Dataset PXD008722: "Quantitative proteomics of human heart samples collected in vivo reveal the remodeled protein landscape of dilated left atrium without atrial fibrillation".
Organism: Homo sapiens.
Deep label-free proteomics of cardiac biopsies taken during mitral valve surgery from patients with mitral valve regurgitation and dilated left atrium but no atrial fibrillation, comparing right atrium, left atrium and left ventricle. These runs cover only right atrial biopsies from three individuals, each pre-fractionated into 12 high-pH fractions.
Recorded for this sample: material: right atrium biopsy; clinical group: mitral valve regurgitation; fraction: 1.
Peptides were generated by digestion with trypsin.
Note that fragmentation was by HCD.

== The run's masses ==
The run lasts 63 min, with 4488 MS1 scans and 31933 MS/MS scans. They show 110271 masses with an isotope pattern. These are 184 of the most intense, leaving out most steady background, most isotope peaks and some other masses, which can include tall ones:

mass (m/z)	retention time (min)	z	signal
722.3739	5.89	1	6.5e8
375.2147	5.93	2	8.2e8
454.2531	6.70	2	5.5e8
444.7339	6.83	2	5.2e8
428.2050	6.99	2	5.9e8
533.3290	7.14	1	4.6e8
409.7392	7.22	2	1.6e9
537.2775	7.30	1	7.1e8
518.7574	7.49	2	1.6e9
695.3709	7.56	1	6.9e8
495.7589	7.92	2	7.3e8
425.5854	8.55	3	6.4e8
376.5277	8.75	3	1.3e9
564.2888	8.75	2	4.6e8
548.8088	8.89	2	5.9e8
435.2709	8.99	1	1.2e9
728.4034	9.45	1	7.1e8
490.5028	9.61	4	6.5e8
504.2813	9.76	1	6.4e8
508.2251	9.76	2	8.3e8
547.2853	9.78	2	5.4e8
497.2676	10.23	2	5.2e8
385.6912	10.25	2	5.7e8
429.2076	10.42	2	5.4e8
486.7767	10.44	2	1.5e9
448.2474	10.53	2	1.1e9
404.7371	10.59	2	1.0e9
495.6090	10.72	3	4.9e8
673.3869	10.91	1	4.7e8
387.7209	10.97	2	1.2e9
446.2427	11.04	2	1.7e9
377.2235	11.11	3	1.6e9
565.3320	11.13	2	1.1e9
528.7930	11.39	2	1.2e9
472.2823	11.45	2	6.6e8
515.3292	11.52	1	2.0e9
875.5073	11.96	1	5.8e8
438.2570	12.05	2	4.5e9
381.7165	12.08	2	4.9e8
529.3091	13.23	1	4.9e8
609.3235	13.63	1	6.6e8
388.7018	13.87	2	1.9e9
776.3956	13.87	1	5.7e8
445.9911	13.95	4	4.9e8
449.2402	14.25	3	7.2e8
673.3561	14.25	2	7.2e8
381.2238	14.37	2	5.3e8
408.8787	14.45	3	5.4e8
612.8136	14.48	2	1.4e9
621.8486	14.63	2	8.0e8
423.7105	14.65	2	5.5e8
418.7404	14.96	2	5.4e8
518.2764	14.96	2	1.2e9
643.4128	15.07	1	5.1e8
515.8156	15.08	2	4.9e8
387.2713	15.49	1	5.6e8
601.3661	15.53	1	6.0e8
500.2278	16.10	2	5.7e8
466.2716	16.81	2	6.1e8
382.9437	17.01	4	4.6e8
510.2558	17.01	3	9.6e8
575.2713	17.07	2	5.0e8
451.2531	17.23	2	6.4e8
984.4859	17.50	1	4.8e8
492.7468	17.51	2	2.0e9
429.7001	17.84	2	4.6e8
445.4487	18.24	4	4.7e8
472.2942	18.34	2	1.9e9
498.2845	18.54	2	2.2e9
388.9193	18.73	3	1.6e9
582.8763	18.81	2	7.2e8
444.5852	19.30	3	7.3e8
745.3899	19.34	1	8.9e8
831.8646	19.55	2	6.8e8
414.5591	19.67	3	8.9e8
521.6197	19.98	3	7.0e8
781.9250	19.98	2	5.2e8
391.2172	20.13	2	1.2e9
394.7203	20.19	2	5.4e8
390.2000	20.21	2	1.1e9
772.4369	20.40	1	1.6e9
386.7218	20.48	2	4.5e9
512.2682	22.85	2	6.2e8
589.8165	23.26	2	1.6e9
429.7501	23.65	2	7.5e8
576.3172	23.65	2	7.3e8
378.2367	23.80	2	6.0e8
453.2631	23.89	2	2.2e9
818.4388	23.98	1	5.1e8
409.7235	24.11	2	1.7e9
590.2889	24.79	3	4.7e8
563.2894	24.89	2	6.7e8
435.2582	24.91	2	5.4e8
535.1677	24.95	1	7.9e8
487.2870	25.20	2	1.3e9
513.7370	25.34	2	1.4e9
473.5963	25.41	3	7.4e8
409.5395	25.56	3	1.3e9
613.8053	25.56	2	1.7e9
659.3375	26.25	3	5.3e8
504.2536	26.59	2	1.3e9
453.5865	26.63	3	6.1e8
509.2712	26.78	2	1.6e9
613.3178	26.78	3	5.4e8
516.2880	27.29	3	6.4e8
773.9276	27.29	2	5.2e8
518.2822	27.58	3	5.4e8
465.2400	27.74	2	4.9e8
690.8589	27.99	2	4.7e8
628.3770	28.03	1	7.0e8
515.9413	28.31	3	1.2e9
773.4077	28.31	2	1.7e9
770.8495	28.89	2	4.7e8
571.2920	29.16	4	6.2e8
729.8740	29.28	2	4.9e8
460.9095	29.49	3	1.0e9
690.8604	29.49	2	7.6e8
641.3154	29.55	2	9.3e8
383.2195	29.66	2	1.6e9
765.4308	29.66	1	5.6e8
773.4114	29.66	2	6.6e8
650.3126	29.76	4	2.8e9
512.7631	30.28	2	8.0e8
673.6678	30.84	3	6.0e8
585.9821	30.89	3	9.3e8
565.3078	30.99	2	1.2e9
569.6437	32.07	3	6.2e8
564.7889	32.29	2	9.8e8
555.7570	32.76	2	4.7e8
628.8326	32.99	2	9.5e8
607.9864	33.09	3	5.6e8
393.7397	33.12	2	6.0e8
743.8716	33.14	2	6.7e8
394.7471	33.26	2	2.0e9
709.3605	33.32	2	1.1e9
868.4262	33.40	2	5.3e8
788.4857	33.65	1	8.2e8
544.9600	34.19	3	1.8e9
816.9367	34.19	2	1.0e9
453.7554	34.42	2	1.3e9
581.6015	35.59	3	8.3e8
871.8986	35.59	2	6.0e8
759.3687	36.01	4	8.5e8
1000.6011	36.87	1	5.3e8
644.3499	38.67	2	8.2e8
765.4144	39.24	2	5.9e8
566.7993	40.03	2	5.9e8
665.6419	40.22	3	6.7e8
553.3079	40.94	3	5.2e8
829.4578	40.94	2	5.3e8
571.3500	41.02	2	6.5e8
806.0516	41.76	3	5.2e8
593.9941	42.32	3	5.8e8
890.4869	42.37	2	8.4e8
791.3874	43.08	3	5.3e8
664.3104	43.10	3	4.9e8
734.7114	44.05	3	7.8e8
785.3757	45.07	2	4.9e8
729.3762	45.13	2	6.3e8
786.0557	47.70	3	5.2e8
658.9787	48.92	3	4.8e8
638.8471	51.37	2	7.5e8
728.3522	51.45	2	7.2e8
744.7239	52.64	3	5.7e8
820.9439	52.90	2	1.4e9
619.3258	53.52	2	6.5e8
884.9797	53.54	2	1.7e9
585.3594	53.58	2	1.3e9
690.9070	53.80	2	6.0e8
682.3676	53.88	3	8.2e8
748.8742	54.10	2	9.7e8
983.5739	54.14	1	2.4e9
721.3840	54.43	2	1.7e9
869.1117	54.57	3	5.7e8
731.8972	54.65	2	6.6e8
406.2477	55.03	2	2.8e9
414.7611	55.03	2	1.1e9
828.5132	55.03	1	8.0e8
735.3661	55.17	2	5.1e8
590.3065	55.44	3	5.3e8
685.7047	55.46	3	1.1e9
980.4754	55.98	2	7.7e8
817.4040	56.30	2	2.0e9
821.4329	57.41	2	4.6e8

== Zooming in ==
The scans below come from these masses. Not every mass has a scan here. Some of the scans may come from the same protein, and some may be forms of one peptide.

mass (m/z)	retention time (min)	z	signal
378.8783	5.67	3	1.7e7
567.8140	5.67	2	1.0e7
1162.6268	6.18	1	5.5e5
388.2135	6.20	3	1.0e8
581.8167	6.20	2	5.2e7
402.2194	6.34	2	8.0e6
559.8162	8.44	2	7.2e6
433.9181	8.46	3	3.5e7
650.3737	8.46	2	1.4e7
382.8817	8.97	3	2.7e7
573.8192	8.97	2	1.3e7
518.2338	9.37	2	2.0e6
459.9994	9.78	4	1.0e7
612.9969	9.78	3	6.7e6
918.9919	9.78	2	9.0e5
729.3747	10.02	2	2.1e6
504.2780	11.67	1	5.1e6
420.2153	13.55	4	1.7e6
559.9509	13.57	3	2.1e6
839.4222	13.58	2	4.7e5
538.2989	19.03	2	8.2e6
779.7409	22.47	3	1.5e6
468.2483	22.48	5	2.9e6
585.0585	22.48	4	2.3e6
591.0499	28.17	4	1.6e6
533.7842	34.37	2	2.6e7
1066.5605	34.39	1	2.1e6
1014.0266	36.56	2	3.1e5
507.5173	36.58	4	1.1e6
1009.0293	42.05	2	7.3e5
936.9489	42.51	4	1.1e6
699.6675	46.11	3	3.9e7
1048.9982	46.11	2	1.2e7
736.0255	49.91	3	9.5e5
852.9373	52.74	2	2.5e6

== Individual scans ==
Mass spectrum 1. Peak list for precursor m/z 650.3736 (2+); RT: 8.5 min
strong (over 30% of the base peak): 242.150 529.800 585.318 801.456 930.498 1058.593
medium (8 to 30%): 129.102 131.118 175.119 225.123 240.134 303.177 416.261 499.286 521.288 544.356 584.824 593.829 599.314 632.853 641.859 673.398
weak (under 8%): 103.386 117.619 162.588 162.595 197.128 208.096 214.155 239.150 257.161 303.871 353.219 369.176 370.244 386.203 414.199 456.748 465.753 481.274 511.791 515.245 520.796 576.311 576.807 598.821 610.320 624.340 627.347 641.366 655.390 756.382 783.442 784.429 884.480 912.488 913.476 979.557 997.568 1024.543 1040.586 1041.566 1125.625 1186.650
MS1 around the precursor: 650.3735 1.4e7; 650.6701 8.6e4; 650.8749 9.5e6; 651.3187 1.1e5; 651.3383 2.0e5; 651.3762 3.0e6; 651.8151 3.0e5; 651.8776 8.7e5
Putative peptide: LQKEQEKLQR
Confidence in the match: 99%
Labelled peaks: y8 at 1058.593 | y7 at 930.498 | y8^2 at 529.800 | y6 at 801.456 | y9-NH3^2 at 585.318 | b2 at 242.150 | y9-H2O^2 at 584.824 | parent-NH3^2 at 641.859 | y4 at 544.356 | y5 at 673.398 | y9^2 at 593.829 | y1 at 175.119 | b2-NH3 at 225.123 | y3 at 416.261 | b4 at 499.286 | y8-NH3^2 at 521.288 | y2 at 303.177 | y8-NH3 at 1041.566 | y7-H2O at 912.488 | y7-NH3 at 913.476 | y6-NH3 at 784.429 | parent-H2O^2 at 641.366 | b7 at 884.480 | b6 at 756.382 | b4-H2O at 481.274 | a2 at 214.155 | b9 at 1125.625 | b3 at 370.244 | y9 at 1186.650 | b8 at 997.568 | b5 at 627.347 | y7-H2O^2 at 456.748 | int(QKE) at 386.203 | y7^2 at 465.753 | int(QK) at 257.161 | int(KEQE) at 515.245 | y8-H2O^2 at 520.796 | b8-H2O at 979.557 | y8-H2O at 1040.586 | b3-NH3 at 353.219 | y6-H2O at 783.442 | y5-H2O at 655.390 | b5-NH3 at 610.320

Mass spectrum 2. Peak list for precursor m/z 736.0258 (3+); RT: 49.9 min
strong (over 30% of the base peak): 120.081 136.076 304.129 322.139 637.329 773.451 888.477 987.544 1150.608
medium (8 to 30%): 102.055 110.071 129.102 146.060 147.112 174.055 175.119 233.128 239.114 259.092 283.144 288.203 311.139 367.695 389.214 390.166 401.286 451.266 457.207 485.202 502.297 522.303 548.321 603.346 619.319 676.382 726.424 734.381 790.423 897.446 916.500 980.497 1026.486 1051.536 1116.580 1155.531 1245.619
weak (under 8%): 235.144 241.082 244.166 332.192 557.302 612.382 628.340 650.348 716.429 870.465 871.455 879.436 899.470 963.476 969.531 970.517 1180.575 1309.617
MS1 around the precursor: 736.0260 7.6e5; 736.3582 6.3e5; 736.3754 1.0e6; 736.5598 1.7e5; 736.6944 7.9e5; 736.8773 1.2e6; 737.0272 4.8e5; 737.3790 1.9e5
Putative peptide: HTLVADPYEEAW[+3.9949]NQM[+15.9949]LLR
Confidence in the match: 90%
Labelled peaks: b6 at 637.329 | immonium Y at 136.076 | y1 at 175.119 | y6 at 790.423 | y7-CH4SO at 916.500 | immonium E at 102.055 | b6-H2O at 619.319 | b8 at 897.446 | b7^2 at 367.695 | y7 at 980.497 | y6-CH4SO at 726.424 | b2 at 239.114 | immonium H at 110.071 | b7 at 734.381 | b9 at 1026.486 | y8 at 1051.536 | y9-CH4SO at 1116.580 | b5 at 522.303 | int(PYE) at 390.166 | y2 at 288.203 | b4 at 451.266 | b10 at 1155.531 | y4 at 548.321 | y3 at 401.286 | y5 at 676.382 | y10-CH4SO at 1245.619 | y9 at 1180.575 | y5-CH4SO at 612.382 | y10 at 1309.617 | b8-H2O at 879.436 | y7-NH3 at 963.476

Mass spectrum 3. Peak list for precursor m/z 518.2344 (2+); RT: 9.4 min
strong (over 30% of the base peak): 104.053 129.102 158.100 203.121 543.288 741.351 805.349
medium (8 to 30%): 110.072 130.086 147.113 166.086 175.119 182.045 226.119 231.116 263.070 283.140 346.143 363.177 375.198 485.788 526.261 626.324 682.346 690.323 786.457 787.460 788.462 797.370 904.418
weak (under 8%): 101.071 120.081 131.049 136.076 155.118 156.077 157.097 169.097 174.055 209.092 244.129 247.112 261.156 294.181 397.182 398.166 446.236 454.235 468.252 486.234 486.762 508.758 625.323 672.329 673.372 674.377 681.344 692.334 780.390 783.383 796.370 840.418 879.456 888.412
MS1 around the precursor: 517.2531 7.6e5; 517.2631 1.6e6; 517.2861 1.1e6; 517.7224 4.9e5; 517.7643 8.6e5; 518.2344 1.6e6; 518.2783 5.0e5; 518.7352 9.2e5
Putative peptide: MVDM[+15.9949]PANNK
Confidence in the match: 99%
Labelled peaks: a2 at 203.121 | y1-H2O at 129.102 | y5 at 543.288 | y7 at 805.349 | immonium M at 104.053 | y7-CH4SO at 741.351 | y1 at 147.113 | b3 at 346.143 | y1-NH3 at 130.086 | b2 at 231.116 | int(DM[+15.9949]) at 263.070 | y6 at 690.323 | y3 at 375.198 | y5-NH3 at 526.261 | y6-CH4SO at 626.324 | y8 at 904.418 | int(PAN) at 283.140 | y8-CH4SO at 840.418 | int(PANN) at 397.182 | parent-CH4SO^2 at 486.234 | y2 at 261.156 | y4 at 446.236 | y2-NH3 at 244.129 | int(PA) at 169.097

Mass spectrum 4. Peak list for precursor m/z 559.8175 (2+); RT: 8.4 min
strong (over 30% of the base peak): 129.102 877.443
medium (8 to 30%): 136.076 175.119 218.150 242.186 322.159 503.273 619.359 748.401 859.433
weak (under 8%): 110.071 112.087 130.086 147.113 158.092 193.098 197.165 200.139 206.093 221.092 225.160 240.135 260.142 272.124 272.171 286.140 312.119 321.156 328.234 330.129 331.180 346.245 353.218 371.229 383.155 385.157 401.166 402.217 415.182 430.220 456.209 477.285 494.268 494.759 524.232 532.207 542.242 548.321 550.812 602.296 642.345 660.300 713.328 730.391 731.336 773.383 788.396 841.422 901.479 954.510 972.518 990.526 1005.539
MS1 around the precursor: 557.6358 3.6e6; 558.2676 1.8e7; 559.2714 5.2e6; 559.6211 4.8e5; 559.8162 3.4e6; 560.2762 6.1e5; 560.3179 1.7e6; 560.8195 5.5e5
Putative peptide: LKEEAAMKAK
Confidence in the match: 99%
Labelled peaks: y1-H2O at 129.102 | y8 at 877.443 | y9^2 at 503.273 | y7 at 748.401 | b2 at 242.186 | y6 at 619.359 | y8-H2O at 859.433 | y2 at 218.150 | b3 at 371.229 | y1 at 147.113 | y3 at 346.245 | y5 at 548.321 | y4 at 477.285 | y1-NH3 at 130.086 | int(EEAA) at 401.166 | y9 at 1005.539 | y9-NH3^2 at 494.759 | int(MK) at 260.142 | b9 at 972.518 | b2-NH3 at 225.160 | y9-H2O^2 at 494.268 | b7 at 773.383 | y7-H2O at 730.391 | parent-H2O^2 at 550.812 | y8-H2O^2 at 430.220 | b3-H2O at 353.218 | b8 at 901.479 | b9-H2O at 954.510 | int(EEA-H2O) at 312.119 | int(AAMK) at 402.217 | b6 at 642.345 | int(EAA) at 272.124 | y2-H2O at 200.139 | int(EEA) at 330.129 | int(AMK) at 331.180 | y3-H2O at 328.234

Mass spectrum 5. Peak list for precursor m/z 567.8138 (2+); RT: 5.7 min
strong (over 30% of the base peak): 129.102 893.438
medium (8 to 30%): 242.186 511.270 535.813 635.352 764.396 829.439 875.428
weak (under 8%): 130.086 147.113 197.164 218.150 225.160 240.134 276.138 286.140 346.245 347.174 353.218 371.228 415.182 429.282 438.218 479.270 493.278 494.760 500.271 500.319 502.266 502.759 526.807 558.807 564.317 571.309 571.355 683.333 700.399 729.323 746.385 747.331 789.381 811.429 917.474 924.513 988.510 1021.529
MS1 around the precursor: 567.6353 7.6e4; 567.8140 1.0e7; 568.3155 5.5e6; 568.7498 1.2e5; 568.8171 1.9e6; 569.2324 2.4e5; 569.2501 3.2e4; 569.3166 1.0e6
Compared with scan 4, this peptide measures about 15.99 Da heavier. Recurring here: that scan's b2, b3, y1, y2 and y3. Moved by the same mass: scan 4's b7 to 789.381, b8 to 917.474, b9 to 988.510, y4 to 493.278, y5 to 564.317.
Putative peptide: LKEEAAM[+15.9949]KAK
Confidence in the match: 99%
Labelled peaks: y1-H2O at 129.102 | y8 at 893.438 | y8-CH4SO at 829.439 | y9^2 at 511.270 | b2 at 242.186 | parent-CH4SO^2 at 535.813 | y7 at 764.396 | y6 at 635.352 | y8-H2O at 875.428 | b3 at 371.228 | y9-CH4SO^2 at 479.270 | y7-CH4SO at 700.399 | parent-H2O^2 at 558.807 | y1 at 147.113 | y5 at 564.317 | y3 at 346.245 | y2 at 218.150 | y6-CH4SO at 571.355 | y9-NH3^2 at 502.759 | y5-CH4SO at 500.319 | b2-NH3 at 225.160 | y8-H2O^2 at 438.218 | y1-NH3 at 130.086 | b3-H2O at 353.218 | y4 at 493.278 | y9 at 1021.529 | b4 at 500.271 | int(M[+15.9949]K) at 276.138 | y7-H2O at 746.385 | y4-CH4SO at 429.282 | b9^2 at 494.760 | b9 at 988.510 | b8 at 917.474 | b7 at 789.381 | y9-H2O^2 at 502.266 | int(AM[+15.9949]K) at 347.174 | b9-CH4SO at 924.513 | b5 at 571.309

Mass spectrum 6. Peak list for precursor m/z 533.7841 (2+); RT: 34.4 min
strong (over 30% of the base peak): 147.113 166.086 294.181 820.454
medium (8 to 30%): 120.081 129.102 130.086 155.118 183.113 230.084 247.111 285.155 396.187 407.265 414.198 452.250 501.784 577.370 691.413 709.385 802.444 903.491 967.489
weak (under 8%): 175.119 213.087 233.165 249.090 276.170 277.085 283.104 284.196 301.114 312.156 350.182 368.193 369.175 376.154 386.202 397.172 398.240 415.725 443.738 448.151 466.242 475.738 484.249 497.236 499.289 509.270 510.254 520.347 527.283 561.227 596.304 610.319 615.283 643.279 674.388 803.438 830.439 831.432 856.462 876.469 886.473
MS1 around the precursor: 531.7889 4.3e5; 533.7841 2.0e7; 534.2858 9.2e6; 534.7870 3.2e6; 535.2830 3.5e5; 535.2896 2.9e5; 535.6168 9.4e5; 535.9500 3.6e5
Putative peptide: VM[+15.9949]ENGLLFK
Confidence in the match: 99%
Labelled peaks: y7 at 820.454 | y2 at 294.181 | y1 at 147.113 | y8-CH4SO at 903.491 | y6 at 691.413 | y3 at 407.265 | y8 at 967.489 | y8-CH4SO^2 at 452.250 | parent-CH4SO^2 at 501.784 | immonium F at 120.081 | y1-H2O at 129.102 | b2 at 247.111 | y7-H2O at 802.444 | y1-NH3 at 130.086 | y5 at 577.370 | b2-CH4SO at 183.113 | b7-CH4SO at 709.385 | int(NGL) at 285.155 | int(ENGL) at 414.198 | y8^2 at 484.249 | int(ENG) at 301.114 | y2-H2O at 276.170 | int(M[+15.9949]E) at 277.085 | b6-CH4SO at 596.304 | int(M[+15.9949]E-CO) at 249.090 | b3-CH4SO at 312.156 | int(NGLL) at 398.240 | int(GLL) at 284.196 | b3 at 376.154 | y4 at 520.347 | int(ENG-H2O) at 283.104 | y8-NH3^2 at 475.738 | int(M[+15.9949]ENG) at 448.151 | y6-NH3 at 674.388 | b6-NH3 at 643.279

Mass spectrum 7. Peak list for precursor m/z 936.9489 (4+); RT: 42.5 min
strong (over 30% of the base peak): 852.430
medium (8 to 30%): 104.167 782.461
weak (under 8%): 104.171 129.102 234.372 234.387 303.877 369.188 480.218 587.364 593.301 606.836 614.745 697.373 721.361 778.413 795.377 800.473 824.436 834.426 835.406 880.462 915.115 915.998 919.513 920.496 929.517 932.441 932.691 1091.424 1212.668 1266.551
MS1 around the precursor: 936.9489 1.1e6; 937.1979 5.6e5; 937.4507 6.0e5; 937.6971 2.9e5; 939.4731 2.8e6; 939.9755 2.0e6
Putative peptide: YC[+57.0215]C[+57.0215]EHLLDHITNNQDFKGSAGAPSVENVKNGIR isolated at M+1
Confidence in the match: 90%
Labelled peaks: y14-H2O^2 at 697.373 | parent-NH3^4 isotope at 932.691 | y11^2 at 606.836 | y11 at 1212.668 | parent-NH3^4 at 932.441 | y7 at 800.473 | y8 at 929.517 | y5 at 587.364 | b22^2 at 1266.551 | y16^2 at 778.413 | b8 at 1091.424 | b9^2 at 614.745 | y18^2 at 915.998

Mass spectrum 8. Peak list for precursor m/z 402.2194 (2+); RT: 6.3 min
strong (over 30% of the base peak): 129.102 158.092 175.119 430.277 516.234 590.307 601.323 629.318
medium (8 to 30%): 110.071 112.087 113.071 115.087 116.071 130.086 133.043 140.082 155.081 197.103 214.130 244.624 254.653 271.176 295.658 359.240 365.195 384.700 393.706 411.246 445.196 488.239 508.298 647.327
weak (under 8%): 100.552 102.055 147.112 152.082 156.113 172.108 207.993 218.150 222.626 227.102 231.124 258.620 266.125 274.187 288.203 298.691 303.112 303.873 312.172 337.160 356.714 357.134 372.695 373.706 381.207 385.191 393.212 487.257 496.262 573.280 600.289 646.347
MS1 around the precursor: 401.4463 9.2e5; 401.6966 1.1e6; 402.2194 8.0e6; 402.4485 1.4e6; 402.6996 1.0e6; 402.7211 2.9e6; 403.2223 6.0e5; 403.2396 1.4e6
Putative peptide: GRC[+57.0215]AALR
Confidence in the match: 99%
Labelled peaks: y1 at 175.119 | y5 at 590.307 | b5 at 516.234 | b6 at 629.318 | a6 at 601.323 | y4 at 430.277 | y1-NH3 at 158.092 | y6-NH3^2 at 365.195 | b2-NH3 at 197.103 | y3 at 359.240 | a5 at 488.239 | parent-NH3^2 at 393.706 | b2 at 214.130 | immonium R-NH3 at 112.087 | b4 at 445.196 | y5^2 at 295.658 | y2-NH3 at 271.176 | immonium C(cam) at 133.043 | int(C[+57.0215]AA) at 303.112 | y5-NH3 at 573.280 | y2 at 288.203 | parent-H2O^2 at 393.212 | y6^2 at 373.706 | b5^2 at 258.620 | b3-NH3 at 357.134

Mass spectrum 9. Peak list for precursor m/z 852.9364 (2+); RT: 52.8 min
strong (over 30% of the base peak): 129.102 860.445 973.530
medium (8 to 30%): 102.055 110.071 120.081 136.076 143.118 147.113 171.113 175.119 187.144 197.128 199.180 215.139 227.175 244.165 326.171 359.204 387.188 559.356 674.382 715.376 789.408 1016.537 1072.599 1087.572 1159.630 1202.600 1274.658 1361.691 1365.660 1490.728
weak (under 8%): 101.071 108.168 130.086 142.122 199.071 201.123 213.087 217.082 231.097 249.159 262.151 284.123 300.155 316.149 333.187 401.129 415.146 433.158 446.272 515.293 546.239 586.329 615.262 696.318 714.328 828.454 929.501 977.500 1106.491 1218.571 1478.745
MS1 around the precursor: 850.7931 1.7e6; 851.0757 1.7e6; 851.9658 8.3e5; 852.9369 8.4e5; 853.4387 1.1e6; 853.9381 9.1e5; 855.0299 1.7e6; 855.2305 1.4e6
Putative peptide: LTESDSVLADDILASR
Confidence in the match: 99%
Labelled peaks: y9 at 973.530 | y8 at 860.445 | y11 at 1159.630 | y13 at 1361.691 | y7 at 789.408 | y10 at 1072.599 | int(IL) at 227.175 | y5 at 559.356 | a2 at 187.144 | y1 at 175.119 | y12 at 1274.658 | b2 at 215.139 | b2-H2O at 197.128 | y6 at 674.382 | immonium E at 102.055 | y14 at 1490.728 | int(IL-CO) at 199.180 | b3-H2O at 326.171 | int(LAD) at 300.155 | y2 at 262.151 | y4 at 446.272 | int(TE) at 231.097 | y3 at 333.187 | int(TE-H2O) at 213.087 | b7-H2O at 714.328 | int(ES) at 217.082 | b5 at 546.239 | int(TESD) at 433.158 | b6-H2O at 615.262 | int(ES-H2O) at 199.071

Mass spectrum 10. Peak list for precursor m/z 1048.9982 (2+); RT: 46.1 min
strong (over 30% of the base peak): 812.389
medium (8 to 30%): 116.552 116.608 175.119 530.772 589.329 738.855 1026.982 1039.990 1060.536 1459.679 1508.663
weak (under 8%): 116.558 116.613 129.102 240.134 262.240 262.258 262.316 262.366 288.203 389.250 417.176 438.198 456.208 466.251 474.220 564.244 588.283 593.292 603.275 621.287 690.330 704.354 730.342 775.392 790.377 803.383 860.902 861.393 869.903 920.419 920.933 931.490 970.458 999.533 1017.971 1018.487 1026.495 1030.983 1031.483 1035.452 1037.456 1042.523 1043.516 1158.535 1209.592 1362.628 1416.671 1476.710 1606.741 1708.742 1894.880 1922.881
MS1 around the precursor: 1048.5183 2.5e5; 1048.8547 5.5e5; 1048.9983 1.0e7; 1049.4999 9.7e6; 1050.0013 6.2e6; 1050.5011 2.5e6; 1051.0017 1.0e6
Putative peptide: GTVTDFPGFDERADAETLR
Confidence in the match: 99%
Labelled peaks: y14^2 at 812.389 | y5 at 589.329 | b14 at 1508.663 | parent-H2O^2 at 1039.990 | y9^2 at 530.772 | y9 at 1060.536 | y13^2 at 738.855 | y13-NH3 at 1459.679 | y1 at 175.119 | y3 at 389.250 | y14-H2O^2 at 803.383 | int(DFPG) at 417.176 | b16 at 1708.742 | b3-H2O at 240.134 | y7 at 775.392 | b6-H2O at 603.275 | b6 at 621.287 | b10 at 1037.456 | y8 at 931.490 | b5-H2O at 456.208 | y13-NH3^2 at 730.342 | b18 at 1922.881 | y15^2 at 869.903 | y9-NH3 at 1043.516 | y9-H2O at 1042.523 | y6 at 704.354 | y16^2 at 920.419 | y12-NH3 at 1362.628 | y13 at 1476.710 | y14-NH3 at 1606.741 | b5 at 474.220 | y10-NH3 at 1158.535 | y12^2 at 690.330 | y15-NH3^2 at 861.393 | a6 at 593.292 | y10^2 at 588.283 | a18 at 1894.880 | y2 at 288.203 | y15-H2O^2 at 860.902

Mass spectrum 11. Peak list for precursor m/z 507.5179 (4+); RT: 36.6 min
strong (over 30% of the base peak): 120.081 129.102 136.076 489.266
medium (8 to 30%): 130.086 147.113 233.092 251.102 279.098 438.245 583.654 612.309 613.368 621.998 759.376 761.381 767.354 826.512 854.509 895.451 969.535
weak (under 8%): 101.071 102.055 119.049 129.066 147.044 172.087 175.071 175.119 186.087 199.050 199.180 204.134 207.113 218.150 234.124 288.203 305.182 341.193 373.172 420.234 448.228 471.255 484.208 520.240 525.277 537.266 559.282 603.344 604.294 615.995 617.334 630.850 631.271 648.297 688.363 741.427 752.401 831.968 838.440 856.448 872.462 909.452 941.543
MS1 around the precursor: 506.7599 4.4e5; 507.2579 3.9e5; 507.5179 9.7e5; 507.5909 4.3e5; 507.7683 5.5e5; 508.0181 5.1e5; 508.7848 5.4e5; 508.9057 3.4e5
Putative peptide: YDSSLRPLSIKYDPSSAK
Confidence in the match: 99%
Labelled peaks: immonium Y at 136.076 | y1-H2O at 129.102 | y5 at 489.266 | y7 at 767.354 | a2 at 251.102 | y1 at 147.113 | y17^3 at 621.998 | b13-NH3^2 at 761.381 | y1-NH3 at 130.086 | y8 at 895.451 | b2 at 279.098 | y16^3 at 583.654 | b11^2 at 630.850 | y6 at 604.294 | y3 at 305.182 | y8^2 at 448.228 | int(SS) at 175.071 | y5-H2O at 471.255 | y2 at 218.150

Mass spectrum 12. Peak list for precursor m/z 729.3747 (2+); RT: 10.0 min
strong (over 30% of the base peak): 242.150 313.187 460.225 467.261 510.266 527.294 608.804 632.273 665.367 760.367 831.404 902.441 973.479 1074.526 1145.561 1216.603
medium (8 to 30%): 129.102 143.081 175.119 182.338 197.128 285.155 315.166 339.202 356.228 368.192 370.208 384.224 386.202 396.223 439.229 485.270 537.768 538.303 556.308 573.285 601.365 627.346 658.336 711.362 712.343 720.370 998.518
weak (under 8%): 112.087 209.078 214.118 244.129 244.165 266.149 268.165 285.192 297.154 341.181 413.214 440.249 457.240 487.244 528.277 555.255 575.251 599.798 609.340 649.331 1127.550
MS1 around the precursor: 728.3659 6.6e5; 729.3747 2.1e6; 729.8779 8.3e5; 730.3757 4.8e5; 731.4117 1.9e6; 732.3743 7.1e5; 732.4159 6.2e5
Putative peptide: AAVAATAAAKGN[+0.9840]GGGGGR
Confidence in the match: 99%
Labelled peaks: y11 at 902.441 | y13 at 1074.526 | y12 at 973.479 | y10 at 831.404 | y8 at 632.273 | y14 at 1145.561 | y6 at 460.225 | b3 at 242.150 | b6-H2O at 467.261 | y9 at 760.367 | y15^2 at 608.804 | y15 at 1216.603 | b4 at 313.187 | y1 at 175.119 | y13^2 at 537.768 | y16^2 at 658.336 | b5 at 384.224 | y14^2 at 573.285 | parent-H2O^2 at 720.370 | b7-H2O at 538.303 | b2 at 143.081 | int(AATA) at 315.166 | b7 at 556.308 | b6 at 485.270 | b8 at 627.346 | a5 at 356.228 | b12 at 998.518 | y12^2 at 487.244 | y7 at 575.251 | a4 at 285.192 | y14-H2O at 1127.550 | int(AAT) at 244.129 | y16-H2O^2 at 649.331 | b13^2 at 528.277 | y15-H2O^2 at 599.798 | b8-H2O at 609.340 | int(AAA) at 214.118 | immonium R-NH3 at 112.087

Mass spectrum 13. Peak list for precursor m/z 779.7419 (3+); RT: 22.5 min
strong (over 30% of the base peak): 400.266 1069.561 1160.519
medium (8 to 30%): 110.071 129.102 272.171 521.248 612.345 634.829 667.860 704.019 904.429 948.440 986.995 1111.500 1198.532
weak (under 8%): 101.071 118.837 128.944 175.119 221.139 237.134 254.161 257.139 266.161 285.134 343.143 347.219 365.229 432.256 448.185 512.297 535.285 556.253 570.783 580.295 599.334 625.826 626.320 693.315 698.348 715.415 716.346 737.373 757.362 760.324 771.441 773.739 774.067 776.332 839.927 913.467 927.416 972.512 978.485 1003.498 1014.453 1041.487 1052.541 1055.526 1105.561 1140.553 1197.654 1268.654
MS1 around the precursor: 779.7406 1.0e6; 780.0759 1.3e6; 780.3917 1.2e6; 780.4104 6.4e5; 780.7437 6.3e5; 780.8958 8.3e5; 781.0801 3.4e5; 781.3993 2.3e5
Putative peptide: KVHFFTQDHKPSNPLEKER
Confidence in the match: 99%
Labelled peaks: y9 at 1069.561 | b10^2 at 634.829 | y17^3 at 704.019 | y16^2 at 986.995 | immonium H at 110.071 | y11^2 at 667.860 | y9^2 at 535.285 | y15^2 at 913.467 | b8 at 1003.498 | y17^2 at 1055.526 | y6 at 771.441 | y1 at 175.119 | b3 at 365.229 | y10^2 at 599.334 | parent-NH3^3 at 774.067 | b9 at 1140.553 | b9^2 at 570.783 | immonium Q at 101.071 | y8 at 972.512 | b4 at 512.297 | b10 at 1268.654 | y10 at 1197.654 | y3 at 432.256 | y14^2 at 839.927 | y16-NH3^2 at 978.485 | parent-H2O^3 at 773.739 | b10-NH3^2 at 626.320 | b3-H2O at 347.219 | y9-NH3 at 1052.541 | b10-H2O^2 at 625.826

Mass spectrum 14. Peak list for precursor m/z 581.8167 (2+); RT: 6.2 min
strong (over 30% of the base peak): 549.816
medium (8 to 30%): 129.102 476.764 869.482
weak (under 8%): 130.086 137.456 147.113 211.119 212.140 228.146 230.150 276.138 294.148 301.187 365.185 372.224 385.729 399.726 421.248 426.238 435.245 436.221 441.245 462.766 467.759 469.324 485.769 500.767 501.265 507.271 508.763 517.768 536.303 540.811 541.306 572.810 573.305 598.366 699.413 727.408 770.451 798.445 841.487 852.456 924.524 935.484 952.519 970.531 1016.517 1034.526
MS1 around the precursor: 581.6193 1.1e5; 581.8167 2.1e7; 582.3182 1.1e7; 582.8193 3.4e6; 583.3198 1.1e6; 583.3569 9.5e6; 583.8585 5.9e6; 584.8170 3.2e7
Putative peptide: ARLKEEAAM[+15.9949]K
Confidence in the match: 99%
Labelled peaks: parent-CH4SO^2 at 549.816 | b8 at 869.482 | y1-H2O at 129.102 | a8 at 841.487 | b9-CH4SO at 952.519 | y2-CH4SO at 230.150 | b6 at 727.408 | b7 at 798.445 | y1 at 147.113 | y2 at 294.148 | parent-H2O^2 at 572.810 | parent-NH3^2 at 573.305 | b9 at 1016.517 | y1-NH3 at 130.086 | b5 at 598.366 | b8^2 at 435.245 | b2-NH3 at 211.119 | b4 at 469.324 | a7 at 770.451 | y3 at 365.185 | y3-CH4SO at 301.187 | y4-CH4SO at 372.224 | b9^2 at 508.763 | b2 at 228.146 | y4 at 436.221 | b7^2 at 399.726 | y8 at 935.484 | a6 at 699.413 | y5-CH4SO at 501.265 | y2-H2O at 276.138 | b8-H2O^2 at 426.238 | b8-NH3 at 852.456

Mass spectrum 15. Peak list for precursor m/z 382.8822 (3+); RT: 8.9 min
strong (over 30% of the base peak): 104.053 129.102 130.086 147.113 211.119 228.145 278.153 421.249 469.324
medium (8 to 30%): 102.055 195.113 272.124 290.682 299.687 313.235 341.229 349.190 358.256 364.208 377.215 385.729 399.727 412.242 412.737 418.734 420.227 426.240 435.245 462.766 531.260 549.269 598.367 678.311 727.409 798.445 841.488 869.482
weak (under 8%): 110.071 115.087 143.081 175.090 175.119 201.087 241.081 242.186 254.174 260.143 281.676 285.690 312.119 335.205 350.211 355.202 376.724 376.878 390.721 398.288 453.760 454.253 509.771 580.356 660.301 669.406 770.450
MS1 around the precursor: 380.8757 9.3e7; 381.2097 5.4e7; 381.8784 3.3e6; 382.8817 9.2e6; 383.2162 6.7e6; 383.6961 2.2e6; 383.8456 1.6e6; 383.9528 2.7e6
Against scan 14, this peptide measures about 15.99 Da lighter. Shared peaks include that scan's b4, b5, b6, b7, b7^2, b8, b8^2 and y1. Shifted by that mass: that scan's y2 to 278.153, y3 to 349.190, y4 to 420.227.
Putative peptide: ARLKEEAAMK
Confidence in the match: 99%
Labelled peaks: y1-H2O at 129.102 | y1-NH3 at 130.086 | y1 at 147.113 | b4 at 469.324 | b2 at 228.145 | immonium M at 104.053 | b2-NH3 at 211.119 | y2 at 278.153 | b5^2 at 299.687 | y4 at 420.227 | b5-H2O^2 at 290.682 | b8 at 869.482 | immonium E at 102.055 | b7^2 at 399.727 | b3 at 341.229 | y3 at 349.190 | b8^2 at 435.245 | y5 at 549.269 | b6^2 at 364.208 | a8 at 841.488 | a3 at 313.235 | b7 at 798.445 | b6 at 727.409 | b5 at 598.367 | y6 at 678.311 | int(EAA) at 272.124 | b8-H2O^2 at 426.240 | y5-H2O at 531.260 | parent-H2O^3 isotope at 377.215 | parent-H2O^3 at 376.878 | b5-H2O at 580.356 | b7-H2O^2 at 390.721 | int(RLK) at 398.288 | int(EA) at 201.087 | b6-H2O^2 at 355.202 | int(AA) at 143.081 | int(LK) at 242.186 | y6-H2O at 660.301 | y2-H2O at 260.143 | int(AA-CO) at 115.087 | a7 at 770.450

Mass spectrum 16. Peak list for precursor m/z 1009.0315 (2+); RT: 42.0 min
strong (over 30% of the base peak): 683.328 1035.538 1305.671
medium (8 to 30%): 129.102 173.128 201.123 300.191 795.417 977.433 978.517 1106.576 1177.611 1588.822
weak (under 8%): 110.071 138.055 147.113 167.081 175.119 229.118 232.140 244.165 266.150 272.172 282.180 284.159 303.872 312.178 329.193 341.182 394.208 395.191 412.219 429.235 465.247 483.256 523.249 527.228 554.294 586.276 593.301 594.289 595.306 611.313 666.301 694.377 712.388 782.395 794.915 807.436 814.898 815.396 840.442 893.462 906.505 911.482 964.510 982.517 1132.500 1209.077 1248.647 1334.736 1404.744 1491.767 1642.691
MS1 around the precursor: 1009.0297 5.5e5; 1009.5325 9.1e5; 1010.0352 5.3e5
Putative peptide: TVVQ[+0.9840]PSVGAAAGPVVPPC[+57.0215]PGR
Confidence in the match: 99%
Labelled peaks: y6 at 683.328 | y14 at 1305.671 | y10 at 1035.538 | y17 at 1588.822 | y11 at 1106.576 | y12 at 1177.611 | b2 at 201.123 | y9 at 978.517 | a2 at 173.128 | b3 at 300.191 | y17^2 isotope at 795.417 | y13 at 1248.647 | y3 at 329.193 | y7 at 782.395 | int(PSV-H2O) at 266.150 | int(VQ[+0.9840]) at 229.118 | b4 at 429.235 | y17^2 at 794.915 | y15 at 1404.744 | y6-NH3 at 666.301 | y16 at 1491.767 | b7-H2O at 694.377 | int(PSVGAA) at 483.256 | y1 at 175.119 | b9 at 840.442 | y2 at 232.140 | int(PSVGA) at 412.219 | b7 at 712.388 | b10 at 911.482 | b15 at 1334.736 | b11-H2O at 964.510 | b6-H2O at 595.306 | int(PSVG) at 341.182 | b11 at 982.517 | y5 at 586.276 | b3-H2O at 282.180 | int(PSV) at 284.159

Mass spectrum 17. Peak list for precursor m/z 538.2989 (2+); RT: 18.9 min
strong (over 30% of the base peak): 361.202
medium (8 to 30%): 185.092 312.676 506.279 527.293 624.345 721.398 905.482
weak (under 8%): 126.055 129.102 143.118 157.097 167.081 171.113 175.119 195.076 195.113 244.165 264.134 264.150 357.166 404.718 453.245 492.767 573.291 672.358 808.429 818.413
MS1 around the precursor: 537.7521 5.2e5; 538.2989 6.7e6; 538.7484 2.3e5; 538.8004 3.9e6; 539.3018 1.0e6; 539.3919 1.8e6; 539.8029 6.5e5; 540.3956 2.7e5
Putative peptide: AVPSPPPASPR
Confidence in the match: 99%
Labelled peaks: y7^2 at 361.202 | y7 at 721.398 | y6 at 624.345 | y6^2 at 312.676 | y5 at 527.293 | y9 at 905.482 | int(PS) at 185.092 | y8 at 808.429 | a2 at 143.118 | int(PS-CO) at 157.097 | y9^2 at 453.245 | y5^2 at 264.150 | int(PS-H2O) at 167.081 | int(PP) at 195.113 | b2 at 171.113 | y8^2 at 404.718 | y1 at 175.119

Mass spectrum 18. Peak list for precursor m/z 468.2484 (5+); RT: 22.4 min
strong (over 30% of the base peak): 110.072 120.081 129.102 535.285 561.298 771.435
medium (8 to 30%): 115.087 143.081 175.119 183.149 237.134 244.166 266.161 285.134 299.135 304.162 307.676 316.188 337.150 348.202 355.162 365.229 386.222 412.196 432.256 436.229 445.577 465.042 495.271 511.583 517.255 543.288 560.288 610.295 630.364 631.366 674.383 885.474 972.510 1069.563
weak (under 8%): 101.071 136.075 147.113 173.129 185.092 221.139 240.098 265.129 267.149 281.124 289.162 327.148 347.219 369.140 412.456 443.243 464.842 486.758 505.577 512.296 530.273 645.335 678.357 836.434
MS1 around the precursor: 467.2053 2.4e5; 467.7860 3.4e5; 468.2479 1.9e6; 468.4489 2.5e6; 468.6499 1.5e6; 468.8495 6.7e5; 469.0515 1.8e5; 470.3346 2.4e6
The same neutral mass as scan 13, at another charge and at about the same time. Recurring here: that scan's b3, b4, y1, y3, y6, y8, y9 and y9^2.
Putative peptide: KVHFFTQDHKPSNPLEKER
Confidence in the match: 99%
Labelled peaks: immonium F at 120.081 | y4 at 561.298 | immonium H at 110.072 | y9^2 at 535.285 | y6 at 771.435 | y6^2 at 386.222 | y3 at 432.256 | y1 at 175.119 | y5 at 674.383 | b7-NH3^2 at 436.229 | b3-NH3 at 348.202 | y11^3 at 445.577 | b3 at 365.229 | y8 at 972.510 | y4-H2O at 543.288 | b4-NH3 at 495.271 | int(HK) at 266.161 | parent-NH3^5 isotope at 465.042 | y9 at 1069.563 | y14^3 at 560.288 | int(VH) at 237.134 | y7 at 885.474 | int(PSN) at 299.135 | int(HF) at 285.134 | y2 at 304.162 | immonium Q at 101.071 | b3-H2O at 347.219 | int(PSN-H2O) at 281.124 | int(PS) at 185.092 | y7^2 at 443.243 | b4 at 512.296 | y8^2 at 486.758 | parent-NH3^5 at 464.842

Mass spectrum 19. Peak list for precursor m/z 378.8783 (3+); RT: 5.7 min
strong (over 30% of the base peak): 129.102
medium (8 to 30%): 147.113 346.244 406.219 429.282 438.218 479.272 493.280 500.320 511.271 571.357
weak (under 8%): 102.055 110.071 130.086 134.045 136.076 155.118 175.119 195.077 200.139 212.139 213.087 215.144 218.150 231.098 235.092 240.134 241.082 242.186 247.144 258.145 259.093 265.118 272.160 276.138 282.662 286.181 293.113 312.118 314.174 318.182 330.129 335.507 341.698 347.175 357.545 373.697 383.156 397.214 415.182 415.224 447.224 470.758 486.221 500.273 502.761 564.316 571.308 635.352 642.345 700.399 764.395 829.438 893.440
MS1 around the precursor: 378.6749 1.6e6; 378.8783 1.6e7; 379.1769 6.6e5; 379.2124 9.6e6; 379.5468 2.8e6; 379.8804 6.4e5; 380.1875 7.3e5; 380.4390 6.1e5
Same neutral mass as scan 5, in a different charge state and at about the same time. Shared peaks include that scan's y2, y3, y4, y5, y6, y7, y8 and y9^2.
Putative peptide: LKEEAAM[+15.9949]KAK
Confidence in the match: 99%
Labelled peaks: y1-H2O at 129.102 | y8-H2O^2 at 438.218 | y9^2 at 511.271 | y4-CH4SO at 429.282 | y9-CH4SO^2 at 479.272 | y1 at 147.113 | y4 at 493.280 | y3 at 346.244 | y5-CH4SO at 500.320 | y6-CH4SO at 571.357 | y5 at 564.316 | y2 at 218.150 | y6 at 635.352 | immonium E at 102.055 | y1-NH3 at 130.086 | y8-CH4SO at 829.438 | int(EEA-H2O) at 312.118 | y7 at 764.395 | y8 at 893.440 | y7-CH4SO at 700.399 | y5^2 at 282.662 | y8^2 at 447.224 | parent-CH4SO^3 at 357.545 | y7-H2O^2 at 373.697 | y6^2 at 318.182 | b2 at 242.186 | y8-CH4SO^2 at 415.224 | b5 at 571.308 | y9-NH3^2 at 502.761 | y2-H2O at 200.139 | int(AM[+15.9949]K) at 347.175 | y4-CH4SO^2 at 215.144 | b4 at 500.273 | y6-CH4SO^2 at 286.181 | b6 at 642.345 | y4^2 at 247.144 | int(EEA) at 330.129

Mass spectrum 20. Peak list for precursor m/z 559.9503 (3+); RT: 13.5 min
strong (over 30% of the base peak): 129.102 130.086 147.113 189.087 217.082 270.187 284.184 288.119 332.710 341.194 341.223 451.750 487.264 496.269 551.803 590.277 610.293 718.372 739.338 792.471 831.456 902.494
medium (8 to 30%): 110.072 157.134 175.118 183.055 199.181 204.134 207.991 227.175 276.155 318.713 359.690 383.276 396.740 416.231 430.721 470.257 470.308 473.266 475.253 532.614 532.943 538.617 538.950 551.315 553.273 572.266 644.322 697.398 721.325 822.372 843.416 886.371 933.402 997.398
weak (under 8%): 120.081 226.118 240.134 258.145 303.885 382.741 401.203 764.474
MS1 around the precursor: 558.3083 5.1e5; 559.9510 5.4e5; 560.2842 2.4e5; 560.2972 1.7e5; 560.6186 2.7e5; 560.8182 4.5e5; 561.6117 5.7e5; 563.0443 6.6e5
Putative peptide: LLRSPPQM[+15.9949]EGPDHGK
Confidence in the match: 99%
Labelled peaks: y1-H2O at 129.102 | b5^2 at 284.184 | y6 at 610.293 | y1 at 147.113 | b7 at 792.471 | y3 at 341.194 | b6^2 at 332.710 | y7 at 739.338 | y1-NH3 at 130.086 | a2 at 199.181 | y8 at 886.371 | y8-CH4SO at 822.372 | b7^2 at 396.740 | b4 at 470.308 | immonium H at 110.072 | y5 at 553.273 | y7-H2O at 721.325 | parent-CH4SO^3 isotope at 538.950 | b3 at 383.276 | b8^2 at 470.257 | y2 at 204.134 | parent-CH4SO^3 at 538.617 | b2 at 227.175 | y9-NH3 at 997.398 | a7 at 764.474

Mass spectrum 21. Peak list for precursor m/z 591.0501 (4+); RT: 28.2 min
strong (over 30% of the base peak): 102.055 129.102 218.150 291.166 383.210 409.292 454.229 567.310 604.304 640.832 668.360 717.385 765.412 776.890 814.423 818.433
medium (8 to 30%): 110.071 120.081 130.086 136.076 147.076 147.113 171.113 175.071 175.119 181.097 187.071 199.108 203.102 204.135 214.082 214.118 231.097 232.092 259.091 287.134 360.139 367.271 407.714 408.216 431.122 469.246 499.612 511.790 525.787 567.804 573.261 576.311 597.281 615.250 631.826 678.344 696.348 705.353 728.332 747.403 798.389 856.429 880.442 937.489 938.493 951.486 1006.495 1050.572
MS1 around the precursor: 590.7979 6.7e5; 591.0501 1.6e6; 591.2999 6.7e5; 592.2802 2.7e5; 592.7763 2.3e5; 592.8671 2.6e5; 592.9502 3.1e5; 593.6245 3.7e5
Putative peptide: VNKTHSVNGITEEADPTIYSGK isolated at M+1
Confidence in the match: 99%
Labelled peaks: y7 at 765.412 | y1-H2O at 129.102 | y7^2 at 383.210 | y5 at 567.310 | y4 at 454.229 | immonium E at 102.055 | y6 at 668.360 | b12^2 at 640.832 | y3 at 291.166 | y1 at 147.113 | y8 at 880.442 | b13^2 at 705.353 | b10 at 1050.572 | int(TE) at 231.097 | y7-H2O at 747.403 | b9^2 at 469.246 | int(AD) at 187.071 | b10^2 at 525.787 | immonium H at 110.071 | b11^2 at 576.311 | b15^2 at 798.389 | int(TEE) at 360.139 | int(PT) at 199.108 | b12-H2O^2 at 631.826 | immonium Y at 136.076 | y1-NH3 at 130.086 | b2 at 214.118 | y2 at 204.135 | b9 isotope at 938.493 | int(GI) at 171.113 | b9 at 937.489 | int(EE) at 259.091 | b13-H2O^2 at 696.348 | int(PT-H2O) at 181.097 | int(TE-CO) at 203.102

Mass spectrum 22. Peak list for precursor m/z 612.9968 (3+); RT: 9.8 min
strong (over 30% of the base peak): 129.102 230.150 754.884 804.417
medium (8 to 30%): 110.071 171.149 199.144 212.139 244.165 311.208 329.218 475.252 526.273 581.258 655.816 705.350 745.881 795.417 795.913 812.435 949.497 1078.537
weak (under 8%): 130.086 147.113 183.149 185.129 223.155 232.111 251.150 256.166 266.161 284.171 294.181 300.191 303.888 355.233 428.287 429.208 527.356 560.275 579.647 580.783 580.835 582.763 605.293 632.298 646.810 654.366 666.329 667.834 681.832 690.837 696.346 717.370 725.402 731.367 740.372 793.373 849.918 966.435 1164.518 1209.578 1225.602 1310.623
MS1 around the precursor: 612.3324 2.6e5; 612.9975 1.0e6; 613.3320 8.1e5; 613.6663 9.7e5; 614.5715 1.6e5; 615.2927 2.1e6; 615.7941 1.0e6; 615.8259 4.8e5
Putative peptide: TKVVVTMEHSAKGNAHK
Confidence in the match: 99%
Labelled peaks: y1-H2O at 129.102 | y15^2 at 804.417 | y14^2 at 754.884 | b2 at 230.150 | y13^2 at 705.350 | y12^2 at 655.816 | b3 at 329.218 | immonium H at 110.071 | y9 at 949.497 | int(VV) at 199.144 | y8 at 812.435 | y14-H2O^2 at 745.881 | y15-NH3^2 at 795.913 | b2-H2O at 212.139 | y8-NH3 at 795.417 | b3-H2O at 311.208 | y10 at 1078.537 | y5 at 526.273 | y9^2 at 475.252 | int(VV-CO) at 171.149 | y1 at 147.113 | y13-H2O^2 at 696.346 | b4 at 428.287 | y12 at 1310.623 | y7 at 725.402 | y2 at 284.171 | y11^2 at 605.293 | y11 at 1209.578 | y6 at 654.366 | int(VVT) at 300.191 | y12-H2O^2 at 646.810 | y1-NH3 at 130.086 | y2-H2O at 266.161 | b5 at 527.356

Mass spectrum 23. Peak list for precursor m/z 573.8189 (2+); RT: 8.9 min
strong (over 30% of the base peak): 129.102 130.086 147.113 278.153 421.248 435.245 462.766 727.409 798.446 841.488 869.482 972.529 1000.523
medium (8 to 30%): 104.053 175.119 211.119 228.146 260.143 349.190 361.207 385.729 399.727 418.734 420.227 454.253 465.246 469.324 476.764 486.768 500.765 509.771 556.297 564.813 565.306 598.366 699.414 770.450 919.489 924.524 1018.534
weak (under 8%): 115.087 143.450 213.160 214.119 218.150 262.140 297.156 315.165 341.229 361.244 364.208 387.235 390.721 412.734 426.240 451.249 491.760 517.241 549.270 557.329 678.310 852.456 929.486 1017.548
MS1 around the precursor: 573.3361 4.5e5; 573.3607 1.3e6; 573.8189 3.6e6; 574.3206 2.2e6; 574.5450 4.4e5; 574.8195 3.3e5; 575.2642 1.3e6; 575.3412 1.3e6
Same neutral mass as scan 15, at another charge and at about the same time. Shared peaks include scan 15's b8, b8^2, y1, y2, y3, y4, y5 and y6.
Putative peptide: ARLKEEAAMK
Confidence in the match: 99%
Labelled peaks: b8 at 869.482 | y1 at 147.113 | b9 at 1000.523 | y1-H2O at 129.102 | y2 at 278.153 | a8 at 841.488 | y1-NH3 at 130.086 | a9 at 972.529 | b6 at 727.409 | b8^2 at 435.245 | b7 at 798.446 | parent-NH3^2 at 565.306 | y4 at 420.227 | y3 at 349.190 | immonium M at 104.053 | b9^2 at 500.765 | parent-H2O^2 at 564.813 | b7^2 at 399.727 | b2-NH3 at 211.119 | a7 at 770.450 | b5 at 598.366 | b4 at 469.324 | y2-H2O at 260.143 | y8 at 919.489 | b2 at 228.146 | a6 at 699.414 | b8-H2O^2 at 426.240 | b8-NH3 at 852.456 | y5 at 549.270 | b6^2 at 364.208 | b9-H2O^2 at 491.760 | y6 at 678.310 | b7-H2O^2 at 390.721 | b3 at 341.229

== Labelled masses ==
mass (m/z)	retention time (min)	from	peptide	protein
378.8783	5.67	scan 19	LKEEAAM[+15.9949]KAK	FAM162A
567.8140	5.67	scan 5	LKEEAAM[+15.9949]KAK	FAM162A
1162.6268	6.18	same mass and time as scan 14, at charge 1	ARLKEEAAM[+15.9949]K	FAM162A
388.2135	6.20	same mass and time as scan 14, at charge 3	ARLKEEAAM[+15.9949]K	FAM162A
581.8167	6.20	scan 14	ARLKEEAAM[+15.9949]K	FAM162A
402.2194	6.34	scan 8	GRC[+57.0215]AALR	GSTP1
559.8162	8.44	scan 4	LKEEAAMKAK	FAM162A
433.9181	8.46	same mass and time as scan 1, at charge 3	LQKEQEKLQR	EIF4B
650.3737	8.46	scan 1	LQKEQEKLQR	EIF4B
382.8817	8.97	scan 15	ARLKEEAAMK	FAM162A
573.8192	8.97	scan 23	ARLKEEAAMK	FAM162A
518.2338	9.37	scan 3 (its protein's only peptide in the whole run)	MVDM[+15.9949]PANNK	METTL26 (rests on one peptide)
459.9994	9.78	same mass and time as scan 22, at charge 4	TKVVVTMEHSAKGNAHK	OXCT1
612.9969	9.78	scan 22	TKVVVTMEHSAKGNAHK	OXCT1
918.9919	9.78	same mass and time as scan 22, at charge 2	TKVVVTMEHSAKGNAHK	OXCT1
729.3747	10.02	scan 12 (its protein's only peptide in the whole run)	AAVAATAAAKGN[+0.9840]GGGGGR	HACD2 (rests on one peptide)
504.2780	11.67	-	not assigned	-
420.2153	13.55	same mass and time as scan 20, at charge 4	LLRSPPQM[+15.9949]EGPDHGK	NMNAT3
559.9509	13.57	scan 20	LLRSPPQM[+15.9949]EGPDHGK	NMNAT3
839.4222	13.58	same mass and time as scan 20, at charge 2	LLRSPPQM[+15.9949]EGPDHGK	NMNAT3
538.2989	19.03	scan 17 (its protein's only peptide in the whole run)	AVPSPPPASPR	HTRA2 (rests on one peptide)
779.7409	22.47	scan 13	KVHFFTQDHKPSNPLEKER	PPM1A
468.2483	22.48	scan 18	KVHFFTQDHKPSNPLEKER	PPM1A
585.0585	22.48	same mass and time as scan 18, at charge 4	KVHFFTQDHKPSNPLEKER	PPM1A
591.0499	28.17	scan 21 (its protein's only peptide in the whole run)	VNKTHSVNGITEEADPTIYSGK isolated at M+1	CSDE1 (rests on one peptide)
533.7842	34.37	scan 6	VM[+15.9949]ENGLLFK	GPD1L
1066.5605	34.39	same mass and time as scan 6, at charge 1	VM[+15.9949]ENGLLFK	GPD1L
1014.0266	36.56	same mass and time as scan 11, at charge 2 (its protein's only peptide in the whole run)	YDSSLRPLSIKYDPSSAK	CA13 (rests on one peptide)
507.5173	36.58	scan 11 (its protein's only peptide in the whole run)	YDSSLRPLSIKYDPSSAK	CA13 (rests on one peptide)
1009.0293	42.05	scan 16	TVVQ[+0.9840]PSVGAAAGPVVPPC[+57.0215]PGR	AHSG
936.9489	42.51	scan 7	YC[+57.0215]C[+57.0215]EHLLDHITNNQDFKGSAGAPSVENVKNGIR isolated at M+1	PPM1A
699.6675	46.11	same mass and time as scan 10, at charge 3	GTVTDFPGFDERADAETLR	ANXA5
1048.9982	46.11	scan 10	GTVTDFPGFDERADAETLR	ANXA5
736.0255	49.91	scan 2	HTLVADPYEEAW[+3.9949]NQM[+15.9949]LLR	SLC9A1
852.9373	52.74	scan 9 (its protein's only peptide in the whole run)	LTESDSVLADDILASR	LMTK2 (rests on one peptide)

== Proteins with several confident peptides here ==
- Scans 4, 5, 14, 15, 19 and 23: 2 peptides of Protein FAM162A (FAM162A, Q96A26). These scans cover residues 141-152 of its 154 residues.
- Scans 7, 13 and 18: 2 peptides of Protein phosphatase 1A (PPM1A, P35813). These scans cover residues 70-102 and 156-174 of its 382 residues.